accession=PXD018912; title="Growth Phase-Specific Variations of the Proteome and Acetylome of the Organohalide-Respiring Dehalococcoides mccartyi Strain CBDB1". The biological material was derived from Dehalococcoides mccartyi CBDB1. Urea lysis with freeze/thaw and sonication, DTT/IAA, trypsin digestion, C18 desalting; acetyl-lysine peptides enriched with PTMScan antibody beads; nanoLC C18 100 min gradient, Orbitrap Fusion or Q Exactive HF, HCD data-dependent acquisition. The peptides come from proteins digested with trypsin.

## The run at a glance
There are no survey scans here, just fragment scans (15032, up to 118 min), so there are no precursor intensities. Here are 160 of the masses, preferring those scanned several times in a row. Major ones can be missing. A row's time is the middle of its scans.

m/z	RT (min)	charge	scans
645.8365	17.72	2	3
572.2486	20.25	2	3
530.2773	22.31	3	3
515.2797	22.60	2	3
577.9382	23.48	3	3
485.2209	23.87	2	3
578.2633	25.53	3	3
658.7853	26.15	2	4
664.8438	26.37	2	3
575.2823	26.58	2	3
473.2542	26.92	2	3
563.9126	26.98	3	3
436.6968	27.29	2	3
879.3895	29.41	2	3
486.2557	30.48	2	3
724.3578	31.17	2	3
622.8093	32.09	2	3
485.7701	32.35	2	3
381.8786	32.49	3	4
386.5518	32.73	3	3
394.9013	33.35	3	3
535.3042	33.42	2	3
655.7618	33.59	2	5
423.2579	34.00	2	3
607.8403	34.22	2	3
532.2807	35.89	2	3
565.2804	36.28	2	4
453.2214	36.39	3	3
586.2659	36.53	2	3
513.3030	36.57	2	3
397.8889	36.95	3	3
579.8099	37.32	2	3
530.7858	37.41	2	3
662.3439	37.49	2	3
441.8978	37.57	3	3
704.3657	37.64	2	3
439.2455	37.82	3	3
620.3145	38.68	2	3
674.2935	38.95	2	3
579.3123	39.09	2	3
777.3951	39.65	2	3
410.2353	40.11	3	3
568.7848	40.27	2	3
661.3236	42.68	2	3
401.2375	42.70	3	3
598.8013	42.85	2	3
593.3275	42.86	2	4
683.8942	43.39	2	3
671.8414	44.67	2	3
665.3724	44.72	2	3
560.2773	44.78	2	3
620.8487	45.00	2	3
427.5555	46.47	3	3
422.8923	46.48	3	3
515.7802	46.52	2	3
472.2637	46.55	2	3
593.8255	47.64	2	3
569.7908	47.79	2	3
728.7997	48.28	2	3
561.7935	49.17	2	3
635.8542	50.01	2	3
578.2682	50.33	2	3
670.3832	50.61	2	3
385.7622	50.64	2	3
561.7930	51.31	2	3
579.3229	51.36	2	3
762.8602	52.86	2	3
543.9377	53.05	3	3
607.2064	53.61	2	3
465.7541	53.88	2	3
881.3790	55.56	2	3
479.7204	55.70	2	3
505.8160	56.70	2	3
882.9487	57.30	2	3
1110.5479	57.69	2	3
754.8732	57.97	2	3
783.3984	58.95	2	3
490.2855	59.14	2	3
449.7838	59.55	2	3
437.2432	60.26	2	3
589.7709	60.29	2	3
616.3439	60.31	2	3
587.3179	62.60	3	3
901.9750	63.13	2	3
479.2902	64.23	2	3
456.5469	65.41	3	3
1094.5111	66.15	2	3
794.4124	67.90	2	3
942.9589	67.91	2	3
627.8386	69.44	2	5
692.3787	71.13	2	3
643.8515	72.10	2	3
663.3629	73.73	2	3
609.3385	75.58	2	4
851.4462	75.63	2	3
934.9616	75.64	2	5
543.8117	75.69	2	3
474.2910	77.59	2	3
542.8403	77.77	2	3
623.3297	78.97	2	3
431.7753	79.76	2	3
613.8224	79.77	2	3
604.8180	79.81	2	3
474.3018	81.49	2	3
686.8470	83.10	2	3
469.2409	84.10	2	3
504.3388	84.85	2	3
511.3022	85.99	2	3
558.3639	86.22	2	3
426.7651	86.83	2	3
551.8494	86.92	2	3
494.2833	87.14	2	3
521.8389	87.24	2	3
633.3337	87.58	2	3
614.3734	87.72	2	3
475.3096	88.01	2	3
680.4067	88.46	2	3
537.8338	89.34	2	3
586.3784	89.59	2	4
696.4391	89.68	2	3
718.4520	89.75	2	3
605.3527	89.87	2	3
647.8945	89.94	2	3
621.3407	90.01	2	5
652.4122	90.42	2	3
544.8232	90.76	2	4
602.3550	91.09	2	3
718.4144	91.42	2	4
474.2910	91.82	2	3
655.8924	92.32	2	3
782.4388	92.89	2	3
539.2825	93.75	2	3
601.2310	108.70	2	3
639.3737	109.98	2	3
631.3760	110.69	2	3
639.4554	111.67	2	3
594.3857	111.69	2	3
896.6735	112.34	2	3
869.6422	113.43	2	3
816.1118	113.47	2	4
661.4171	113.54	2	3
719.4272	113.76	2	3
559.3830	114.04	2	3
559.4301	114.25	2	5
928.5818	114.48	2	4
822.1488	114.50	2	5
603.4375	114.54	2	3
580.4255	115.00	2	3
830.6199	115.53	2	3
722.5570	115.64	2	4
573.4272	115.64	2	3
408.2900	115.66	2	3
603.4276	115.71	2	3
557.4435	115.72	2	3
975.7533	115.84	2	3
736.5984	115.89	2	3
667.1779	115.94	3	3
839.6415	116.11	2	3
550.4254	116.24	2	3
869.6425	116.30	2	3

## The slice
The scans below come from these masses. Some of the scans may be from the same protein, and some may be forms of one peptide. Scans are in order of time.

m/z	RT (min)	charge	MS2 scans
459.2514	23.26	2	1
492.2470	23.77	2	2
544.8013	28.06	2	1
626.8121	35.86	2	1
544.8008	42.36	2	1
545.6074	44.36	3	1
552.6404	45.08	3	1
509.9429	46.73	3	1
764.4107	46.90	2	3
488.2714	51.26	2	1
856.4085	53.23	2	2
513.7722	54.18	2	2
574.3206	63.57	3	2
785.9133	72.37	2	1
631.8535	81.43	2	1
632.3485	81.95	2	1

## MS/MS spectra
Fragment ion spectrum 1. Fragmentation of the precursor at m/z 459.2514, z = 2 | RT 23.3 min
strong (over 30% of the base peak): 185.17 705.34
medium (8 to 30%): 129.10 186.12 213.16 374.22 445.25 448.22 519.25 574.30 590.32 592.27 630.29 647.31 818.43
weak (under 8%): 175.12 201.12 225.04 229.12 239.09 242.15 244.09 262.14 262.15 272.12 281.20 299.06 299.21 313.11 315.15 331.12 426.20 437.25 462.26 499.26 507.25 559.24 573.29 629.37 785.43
Explained peaks:
262.14  y2
462.26  y4
590.32  y5
705.34  y6
818.43  y7
213.16  b2
129.10  y1-H2O
573.29  y5-NH3
185.17  a2
201.12  internal-SL
229.12  internal-ID
244.09  internal-DQ
313.11  internal-DQS-H2O
331.12  internal-DQS
Top candidate: VIDQSLDK - confident, 99%
Source protein: ATP synthase subunit b (atpF, Q3ZZU1)

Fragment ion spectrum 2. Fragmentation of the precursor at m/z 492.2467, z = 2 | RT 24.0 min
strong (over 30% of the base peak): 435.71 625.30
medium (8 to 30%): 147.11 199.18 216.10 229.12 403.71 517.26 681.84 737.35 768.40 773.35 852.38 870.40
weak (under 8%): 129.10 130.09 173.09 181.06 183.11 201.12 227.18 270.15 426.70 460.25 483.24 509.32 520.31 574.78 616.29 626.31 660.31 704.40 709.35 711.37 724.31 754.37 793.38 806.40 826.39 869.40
Explained peaks:
147.11  y1
520.31  y4
768.40  y6
216.10  b2
129.10  y1-H2O
130.09  y1-NH3
704.40  y6-CH4SO
460.25  parent-CH4SO^2
483.24  parent-H2O^2
Top candidate: SQTM(ox)PYLK - leaning, 75%; alternatively IPM(ox)TASGYK - doubtful, 15%
Source protein: Peptidase M20 domain-containing protein 2 (cbdbA520, A0A916NYS8), if the peptide is right

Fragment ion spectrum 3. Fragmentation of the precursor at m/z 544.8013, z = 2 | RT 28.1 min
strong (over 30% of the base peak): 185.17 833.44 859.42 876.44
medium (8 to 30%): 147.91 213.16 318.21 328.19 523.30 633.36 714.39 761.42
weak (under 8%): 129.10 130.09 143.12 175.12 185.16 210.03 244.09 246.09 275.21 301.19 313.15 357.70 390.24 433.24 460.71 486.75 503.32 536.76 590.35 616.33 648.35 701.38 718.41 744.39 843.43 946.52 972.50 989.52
Against scan 1, the neutral mass is about 171.10 Da heavier. Shared peaks include that scan's b2. Shifted by that mass: that scan's y2 to 433.24 (y3 here), y4 to 633.36 (y5 here), y5 to 761.42 (y6 here), y6 to 876.44 (y7 here), y7 to 989.52 (y8 here).
Explained peaks:
318.21  y2
433.24  y3
633.36  y5
761.42  y6
876.44  y7
989.52  y8
213.16  b2
328.19  b3
129.10  y1-H2O
130.09  y1-NH3
301.19  y2-NH3
616.33  y5-NH3
744.39  y6-NH3
859.42  y7-NH3
972.50  y8-NH3
486.75  y8-NH3^2
185.17  a2
244.09  internal-DQ
Top candidate: VIDQSLDK(carb)K - fairly confident, 90%
Source protein: ATP synthase subunit b (atpF, Q3ZZU1)

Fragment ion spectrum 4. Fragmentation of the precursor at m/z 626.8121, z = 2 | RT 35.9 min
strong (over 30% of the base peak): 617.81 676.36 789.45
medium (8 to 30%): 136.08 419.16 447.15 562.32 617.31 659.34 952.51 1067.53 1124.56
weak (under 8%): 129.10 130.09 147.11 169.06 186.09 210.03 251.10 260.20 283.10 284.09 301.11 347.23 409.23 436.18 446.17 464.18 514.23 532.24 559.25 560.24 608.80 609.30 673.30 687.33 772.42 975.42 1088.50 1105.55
Explained peaks:
147.11  y1
260.20  y2
347.23  y3
562.32  y5
676.36  y6
789.45  y7
952.51  y8
1067.53  y9
1124.56  y10
186.09  b2
301.11  b3
464.18  b4
129.10  y1-H2O
130.09  y1-NH3
659.34  y6-NH3
772.42  y7-NH3
169.06  b2-NH3
283.10  b3-H2O
284.09  b3-NH3
446.17  b4-H2O
447.15  b4-NH3
559.25  b5-H2O
560.24  b5-NH3
673.30  b6-H2O
975.42  b9-H2O
1088.50  b10-H2O
436.18  a4
617.81  parent-H2O^2
136.08  immonium Y
Top candidate: QGDYINSQSLK - confident, 99%
Source protein: IPT/TIG domain-containing protein (cbdbA614, A0A916KM52)

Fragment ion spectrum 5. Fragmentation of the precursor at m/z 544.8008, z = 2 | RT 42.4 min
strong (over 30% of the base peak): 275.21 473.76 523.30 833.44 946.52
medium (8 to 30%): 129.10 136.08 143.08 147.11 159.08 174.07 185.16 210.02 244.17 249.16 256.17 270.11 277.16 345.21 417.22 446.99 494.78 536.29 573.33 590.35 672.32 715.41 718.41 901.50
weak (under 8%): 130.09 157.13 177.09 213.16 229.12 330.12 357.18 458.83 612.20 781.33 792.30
Explained peaks:
147.11  y1
275.21  y2
590.35  y5
718.41  y6
833.44  y7
417.22  y7^2
946.52  y8
473.76  y8^2
143.08  b1
256.17  b2
129.10  y1-H2O
130.09  y1-NH3
573.33  y5-NH3
536.29  parent-NH3^2
229.12  internal-ID
357.18  internal-IDQ
Top candidate: (carb)-VIDQSLDKK - leaning, 75%
Source protein: ATP synthase subunit b (atpF, Q3ZZU1), if the peptide is right

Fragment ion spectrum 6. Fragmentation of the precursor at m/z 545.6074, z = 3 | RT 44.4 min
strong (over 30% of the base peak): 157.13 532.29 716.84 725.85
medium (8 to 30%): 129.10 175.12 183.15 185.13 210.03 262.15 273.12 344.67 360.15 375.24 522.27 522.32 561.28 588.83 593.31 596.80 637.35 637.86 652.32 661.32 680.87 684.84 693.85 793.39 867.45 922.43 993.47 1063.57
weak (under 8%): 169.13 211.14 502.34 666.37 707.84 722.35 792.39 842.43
Explained peaks:
175.12  y1
262.15  y2
375.24  y3
522.27  y4
593.31  y5
722.35  y6
793.39  y7
922.43  y8
993.47  y9
561.28  y10^2
596.80  y11^2
661.32  y12^2
725.85  y13^2
185.13  b2
842.43  b8
652.32  y12-H2O^2
693.85  y13-CH4SO^2
716.84  y13-H2O^2
157.13  a2
Top candidate: AIEEAKAEAEAM(ox)LSR - confident, 99%
Source protein: ATP synthase subunit b (atpF, Q3ZZU1)
Looks chimeric with: SGQSPLPVSNGSPHIR (3+), giving b3 273.12, b4 360.15, y4 522.32, y6 666.37, y8 867.45, y10 1063.57

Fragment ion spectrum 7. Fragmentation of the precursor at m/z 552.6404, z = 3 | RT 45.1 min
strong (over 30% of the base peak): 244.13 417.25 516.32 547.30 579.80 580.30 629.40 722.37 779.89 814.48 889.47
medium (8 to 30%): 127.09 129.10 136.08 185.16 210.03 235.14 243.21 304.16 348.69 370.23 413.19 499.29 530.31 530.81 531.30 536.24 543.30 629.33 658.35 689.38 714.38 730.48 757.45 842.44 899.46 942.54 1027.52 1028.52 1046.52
Explained peaks:
304.16  y2
417.25  y3
516.32  y4
629.40  y5
757.45  y6
814.48  y7
942.54  y8
499.29  b5
714.38  b7
842.44  b8
899.46  b9
1027.52  b10
370.23  y6-H2O^2
348.69  b7-H2O^2
1028.52  b10 M+1
Top candidate: KIGEASQQGQLVIER - confident, 99%
Source protein: ATP synthase subunit b (atpF, Q3ZZU1)

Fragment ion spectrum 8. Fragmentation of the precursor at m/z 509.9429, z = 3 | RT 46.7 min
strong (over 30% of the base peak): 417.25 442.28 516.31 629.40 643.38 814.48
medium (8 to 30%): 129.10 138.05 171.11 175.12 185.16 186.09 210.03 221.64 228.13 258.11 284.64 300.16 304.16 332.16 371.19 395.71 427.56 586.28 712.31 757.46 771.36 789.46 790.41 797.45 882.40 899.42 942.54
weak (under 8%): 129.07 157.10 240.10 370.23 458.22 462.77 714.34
Relative to scan 7, the neutral mass is about 128.09 Da lighter. The peaks in common include that scan's y2, y3, y4, y5, y6, y7 and y8. Shifted by that mass: scan 7's b5 to 371.19 (b4 here), b7 to 586.28 (b6 here), b8 to 714.34 (b7 here), b9 to 771.36 (b8 here), b10 to 899.42 (b9 here).
Explained peaks:
175.12  y1
304.16  y2
417.25  y3
516.31  y4
629.40  y5
757.46  y6
814.48  y7
942.54  y8
171.11  b2
300.16  b3
371.19  b4
458.22  b5
586.28  b6
714.34  b7
771.36  b8
899.42  b9
370.23  y6-H2O^2
797.45  y7-NH3
462.77  y8-H2O^2
882.40  b9-NH3
186.09  internal-QG
240.10  internal-GEA-H2O
258.11  internal-GEA
Top candidate: IGEASQQGQLVIER - confident, 99%
Source protein: ATP synthase subunit b (atpF, Q3ZZU1)

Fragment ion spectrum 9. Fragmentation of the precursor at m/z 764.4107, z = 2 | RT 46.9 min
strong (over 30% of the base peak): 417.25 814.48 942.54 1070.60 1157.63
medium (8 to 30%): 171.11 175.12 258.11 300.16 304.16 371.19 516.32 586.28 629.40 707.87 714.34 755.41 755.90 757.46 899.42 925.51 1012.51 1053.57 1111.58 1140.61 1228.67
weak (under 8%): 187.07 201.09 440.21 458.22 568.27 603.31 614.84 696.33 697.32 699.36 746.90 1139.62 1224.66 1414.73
Same neutral mass as scan 8, at another charge and at about the same time. The peaks in common include scan 8's y1, y2, y3, y4, y5, y6, y7 and y8.
Explained peaks:
175.12  y1
304.16  y2
417.25  y3
516.32  y4
629.40  y5
757.46  y6
814.48  y7
942.54  y8
1070.60  y9
1157.63  y10
1228.67  y11
614.84  y11^2
1414.73  y13
707.87  y13^2
171.11  b2
300.16  b3
371.19  b4
458.22  b5
586.28  b6
714.34  b7
899.42  b9
1012.51  b10
1111.58  b11
1224.66  b12
925.51  y8-NH3
1053.57  y9-NH3
1139.62  y10-H2O
1140.61  y10-NH3
440.21  b5-H2O
568.27  b6-H2O
696.33  b7-H2O
697.32  b7-NH3
755.41  parent-H2O^2
755.90  parent-NH3^2
187.07  internal-GE
201.09  internal-EA
258.11  internal-GEA
Top candidate: IGEASQQGQLVIER - confident, 99%
Source protein: ATP synthase subunit b (atpF, Q3ZZU1)

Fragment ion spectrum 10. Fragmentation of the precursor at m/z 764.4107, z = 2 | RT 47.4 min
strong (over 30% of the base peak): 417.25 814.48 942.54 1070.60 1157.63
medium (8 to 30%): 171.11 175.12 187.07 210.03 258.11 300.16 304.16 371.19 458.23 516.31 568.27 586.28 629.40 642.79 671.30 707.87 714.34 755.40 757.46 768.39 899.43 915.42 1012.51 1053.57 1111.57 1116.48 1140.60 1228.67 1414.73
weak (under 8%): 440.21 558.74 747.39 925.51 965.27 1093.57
The same precursor as scan 9. The peaks in common include that scan's y6, y7, y8, y9, y10, y11, y13 and y13^2.
Explained peaks:
175.12  y1
304.16  y2
417.25  y3
516.31  y4
629.40  y5
757.46  y6
814.48  y7
942.54  y8
1070.60  y9
1157.63  y10
1228.67  y11
1414.73  y13
707.87  y13^2
171.11  b2
300.16  b3
371.19  b4
458.23  b5
586.28  b6
714.34  b7
899.43  b9
1012.51  b10
1111.57  b11
925.51  y8-NH3
1053.57  y9-NH3
1140.60  y10-NH3
440.21  b5-H2O
568.27  b6-H2O
1093.57  b11-H2O
755.40  parent-H2O^2
187.07  internal-GE
258.11  internal-GEA
Top candidate: IGEASQQGQLVIER - confident, 99%
Source protein: ATP synthase subunit b (atpF, Q3ZZU1)

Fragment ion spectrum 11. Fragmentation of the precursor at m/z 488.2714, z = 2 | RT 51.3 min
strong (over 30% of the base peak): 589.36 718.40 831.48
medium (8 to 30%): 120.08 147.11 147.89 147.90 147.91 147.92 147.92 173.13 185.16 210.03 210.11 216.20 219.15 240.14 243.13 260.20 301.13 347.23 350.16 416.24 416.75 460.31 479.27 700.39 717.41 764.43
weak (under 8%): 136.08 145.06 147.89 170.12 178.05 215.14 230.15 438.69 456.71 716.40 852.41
Explained peaks:
147.11  y1
260.20  y2
347.23  y3
460.31  y4
589.36  y5
718.40  y6
831.48  y7
416.24  y7^2
145.06  b2
700.39  y6-H2O
240.14  b3-H2O
230.15  a3
479.27  parent-H2O^2
215.14  internal-LE-CO
243.13  internal-LE
Top candidate: GSLEELSLK - confident, 99%
Source protein: Peptidase M20 domain-containing protein 2 (cbdbA520, A0A916NYS8)

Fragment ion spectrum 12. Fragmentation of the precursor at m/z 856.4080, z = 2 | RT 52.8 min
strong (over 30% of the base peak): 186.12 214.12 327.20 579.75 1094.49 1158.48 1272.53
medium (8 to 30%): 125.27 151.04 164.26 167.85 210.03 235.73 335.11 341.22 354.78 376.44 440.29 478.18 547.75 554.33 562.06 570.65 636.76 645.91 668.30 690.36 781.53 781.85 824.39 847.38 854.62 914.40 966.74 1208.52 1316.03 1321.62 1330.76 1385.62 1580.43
Explained peaks:
668.30  y6
1158.48  y10
579.75  y10^2
1272.53  y11
636.76  y11^2
1385.62  y12
214.12  b2
327.20  b3
440.29  b4
554.33  b5
1094.49  y10-CH4SO
547.75  y10-CH4SO^2
1208.52  y11-CH4SO
1321.62  y12-CH4SO
186.12  a2
341.22  internal-ILN
Top candidate: NVILNPM(diox)MVTDTM(ox)GK - doubtful, 20%; alternatively NVILNPMM(diox)VTDTM(ox)GK - doubtful, 20%
Source protein: Small ribosomal subunit protein uS9 (rpsI, Q3ZZP2), if the peptide is right

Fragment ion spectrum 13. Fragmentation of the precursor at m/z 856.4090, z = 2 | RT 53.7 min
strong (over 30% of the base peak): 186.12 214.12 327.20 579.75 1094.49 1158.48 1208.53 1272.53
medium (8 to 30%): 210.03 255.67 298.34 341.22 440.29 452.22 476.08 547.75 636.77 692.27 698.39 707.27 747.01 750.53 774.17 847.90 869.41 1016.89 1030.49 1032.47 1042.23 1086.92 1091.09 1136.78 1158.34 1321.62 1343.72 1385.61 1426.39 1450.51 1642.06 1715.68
Explained peaks:
452.22  y4
1158.48  y10
579.75  y10^2
1272.53  y11
636.77  y11^2
1385.61  y12
214.12  b2
327.20  b3
440.29  b4
1094.49  y10-CH4SO
547.75  y10-CH4SO^2
1208.53  y11-CH4SO
186.12  a2
847.90  parent-NH3^2
341.22  internal-ILN
707.27  internal-PMM(diox)VTD
Top candidate: NVILNPMM(diox)VTDTM(ox)GK - doubtful, 20%; alternatively NVILNPM(diox)MVTDTM(ox)GK - doubtful, 20%
Source protein: Small ribosomal subunit protein uS9 (rpsI, Q3ZZP2), if the peptide is right

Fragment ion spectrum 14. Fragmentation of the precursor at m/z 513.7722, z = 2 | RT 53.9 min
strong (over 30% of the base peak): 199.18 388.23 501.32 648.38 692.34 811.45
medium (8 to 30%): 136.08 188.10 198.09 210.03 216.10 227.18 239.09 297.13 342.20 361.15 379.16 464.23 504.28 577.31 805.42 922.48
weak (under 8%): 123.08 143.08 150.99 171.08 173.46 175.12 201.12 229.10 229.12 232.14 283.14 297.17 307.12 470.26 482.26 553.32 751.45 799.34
Explained peaks:
175.12  y1
232.14  y2
388.23  y4
501.32  y5
648.38  y6
811.45  y7
216.10  b2
379.16  b3
198.09  b2-H2O
361.15  b3-H2O
188.10  a2
136.08  immonium Y
Top candidate: NTYFIGVGR - confident, 99%
Source protein: Small ribosomal subunit protein uS9 (rpsI, Q3ZZP2)

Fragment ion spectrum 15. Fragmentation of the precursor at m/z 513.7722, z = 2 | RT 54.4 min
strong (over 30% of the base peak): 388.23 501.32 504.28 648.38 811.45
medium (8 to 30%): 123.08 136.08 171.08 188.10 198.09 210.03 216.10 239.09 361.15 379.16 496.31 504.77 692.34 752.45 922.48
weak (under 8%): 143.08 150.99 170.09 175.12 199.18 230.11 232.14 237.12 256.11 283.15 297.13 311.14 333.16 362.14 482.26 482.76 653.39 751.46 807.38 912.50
The same precursor as scan 14. Shared peaks include that scan's b2, b3, y1, y2, y4, y5, y6 and y7.
Explained peaks:
175.12  y1
232.14  y2
388.23  y4
501.32  y5
648.38  y6
811.45  y7
912.50  y8
216.10  b2
379.16  b3
198.09  b2-H2O
361.15  b3-H2O
362.14  b3-NH3
188.10  a2
504.77  parent-H2O^2
283.15  internal-YF-CO
311.14  internal-YF
136.08  immonium Y
Top candidate: NTYFIGVGR - confident, 99%
Source protein: Small ribosomal subunit protein uS9 (rpsI, Q3ZZP2)

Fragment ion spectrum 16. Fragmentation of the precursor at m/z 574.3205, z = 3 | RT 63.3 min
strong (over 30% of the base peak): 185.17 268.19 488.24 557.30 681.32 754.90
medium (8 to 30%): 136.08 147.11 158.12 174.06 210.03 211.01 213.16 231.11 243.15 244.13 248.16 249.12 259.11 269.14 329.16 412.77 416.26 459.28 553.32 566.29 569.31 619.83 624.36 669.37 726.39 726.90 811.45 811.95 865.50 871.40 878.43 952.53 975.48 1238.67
Explained peaks:
416.26  y4
553.32  y5
624.36  y6
865.50  y9
952.53  y10
569.31  y12^2
1238.67  y13
619.83  y13^2
669.37  y14^2
726.39  y16^2
754.90  y17^2
811.45  y18^2
213.16  b2
185.17  a2
726.90  y16^2 M+1
811.95  y18^2 M+1
Top candidate: VLGGGVTGQSGAIAHGIAR - confident, 99%
Source protein: Small ribosomal subunit protein uS9 (rpsI, Q3ZZP2)

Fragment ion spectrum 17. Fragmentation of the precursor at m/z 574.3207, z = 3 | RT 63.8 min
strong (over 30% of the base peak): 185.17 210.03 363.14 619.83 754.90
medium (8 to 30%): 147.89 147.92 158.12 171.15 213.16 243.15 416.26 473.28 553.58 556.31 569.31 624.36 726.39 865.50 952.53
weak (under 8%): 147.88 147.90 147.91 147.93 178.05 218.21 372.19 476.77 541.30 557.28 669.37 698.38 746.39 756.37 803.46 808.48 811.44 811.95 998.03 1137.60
Same precursor as scan 16. Recurring here: that scan's y9, y10, y12^2, y13^2, y14^2, y16^2, y17^2 and y18^2.
Explained peaks:
416.26  y4
624.36  y6
808.48  y8
865.50  y9
952.53  y10
476.77  y10^2
1137.60  y12
569.31  y12^2
619.83  y13^2
669.37  y14^2
726.39  y16^2
754.90  y17^2
811.44  y18^2
541.30  y18^3
213.16  b2
746.39  y17-NH3^2
185.17  a2
811.95  y18^2 M+1
Top candidate: VLGGGVTGQSGAIAHGIAR - confident, 99%
Source protein: Small ribosomal subunit protein uS9 (rpsI, Q3ZZP2)

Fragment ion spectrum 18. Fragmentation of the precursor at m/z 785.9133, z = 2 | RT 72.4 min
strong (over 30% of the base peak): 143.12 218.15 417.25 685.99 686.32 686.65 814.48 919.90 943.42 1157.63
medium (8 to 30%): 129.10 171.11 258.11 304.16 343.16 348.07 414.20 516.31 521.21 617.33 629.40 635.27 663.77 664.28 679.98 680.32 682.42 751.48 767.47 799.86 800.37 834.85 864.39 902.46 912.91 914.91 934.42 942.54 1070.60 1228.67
Compared with scan 8, the neutral mass is about 43.01 Da heavier. The peaks in common include scan 8's y2, y3, y4, y5, y7 and y8. Moved by the same mass: that scan's b3 to 343.16, b4 to 414.20.
Explained peaks:
304.16  y2
417.25  y3
516.31  y4
629.40  y5
814.48  y7
942.54  y8
1070.60  y9
1157.63  y10
1228.67  y11
343.16  b3
414.20  b4
129.10  a1
258.11  internal-GEA
Top candidate: (carb)-IGEASQQGQLVIER - leaning, 65%
Source protein: ATP synthase subunit b (atpF, Q3ZZU1), if the peptide is right

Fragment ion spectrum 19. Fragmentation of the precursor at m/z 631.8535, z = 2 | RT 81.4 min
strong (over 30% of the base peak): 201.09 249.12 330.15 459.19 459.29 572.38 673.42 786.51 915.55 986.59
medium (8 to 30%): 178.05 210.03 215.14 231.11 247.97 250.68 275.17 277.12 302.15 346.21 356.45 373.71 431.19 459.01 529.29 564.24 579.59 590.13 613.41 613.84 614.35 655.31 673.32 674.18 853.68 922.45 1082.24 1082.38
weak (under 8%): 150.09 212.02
Explained peaks:
275.17  y3
346.21  y4
459.29  y5
572.38  y6
673.42  y7
786.51  y8
915.55  y9
986.59  y10
277.12  b2
330.15  b3-H2O
459.19  b4-H2O
673.32  b6-H2O
249.12  a2
201.09  internal-AE
215.14  internal-LT
Top candidate: EFAELTILAAGK - confident, 99%
Source protein: ATP synthase subunit b (atpF, Q3ZZU1)

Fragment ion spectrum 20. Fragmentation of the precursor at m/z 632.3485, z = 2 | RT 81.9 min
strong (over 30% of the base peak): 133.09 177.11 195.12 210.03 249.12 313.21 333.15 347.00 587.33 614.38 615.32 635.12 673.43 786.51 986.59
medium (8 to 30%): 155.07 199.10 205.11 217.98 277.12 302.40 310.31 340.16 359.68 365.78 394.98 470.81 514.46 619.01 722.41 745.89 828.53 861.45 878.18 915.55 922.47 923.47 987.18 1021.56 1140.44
Explained peaks:
673.43  y7
786.51  y8
915.55  y9
986.59  y10
277.12  b2
249.12  a2
Top candidate: EFAELTILAAGK at M+1 - tentative, 45%
Source protein: ATP synthase subunit b (atpF, Q3ZZU1), if the peptide is right

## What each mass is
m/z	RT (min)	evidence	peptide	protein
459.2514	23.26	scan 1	VIDQSLDK	atpF
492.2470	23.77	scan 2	SQTM(ox)PYLK (uncertain)	cbdbA520, if the peptide is right
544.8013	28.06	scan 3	VIDQSLDK(carb)K	atpF
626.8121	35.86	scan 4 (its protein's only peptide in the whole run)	QGDYINSQSLK	cbdbA614 (rests on one peptide)
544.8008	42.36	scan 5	(carb)-VIDQSLDKK (uncertain)	atpF, if the peptide is right
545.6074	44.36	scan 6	AIEEAKAEAEAM(ox)LSR	atpF
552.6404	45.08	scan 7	KIGEASQQGQLVIER	atpF
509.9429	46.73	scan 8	IGEASQQGQLVIER	atpF
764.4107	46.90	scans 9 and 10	IGEASQQGQLVIER	atpF
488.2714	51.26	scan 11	GSLEELSLK	cbdbA520
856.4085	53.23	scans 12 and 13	NVILNPM(diox)MVTDTM(ox)GK (only a guess)	rpsI, if the peptide is right
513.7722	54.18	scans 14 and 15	NTYFIGVGR	rpsI
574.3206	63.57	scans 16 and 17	VLGGGVTGQSGAIAHGIAR	rpsI
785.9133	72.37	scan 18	(carb)-IGEASQQGQLVIER (uncertain)	atpF, if the peptide is right
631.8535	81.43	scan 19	EFAELTILAAGK	atpF
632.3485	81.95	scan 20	EFAELTILAAGK at M+1 (only a guess)	atpF, if the peptide is right

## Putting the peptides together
- Scans 1, 3, 6, 7, 8, 9, 10 and 19: 6 peptides of ATP synthase subunit b (atpF, Q3ZZU1). These scans cover residues 71-85, 97-111 and 130-150 of its 169 residues. Scans 5, 18 and 20 may belong here too.
- Scans 14, 15, 16 and 17: 2 peptides of Small ribosomal subunit protein uS9 (rpsI, Q3ZZP2). These scans cover residues 5-13 and 69-87 of its 132 residues. Scans 12 and 13 may belong here too.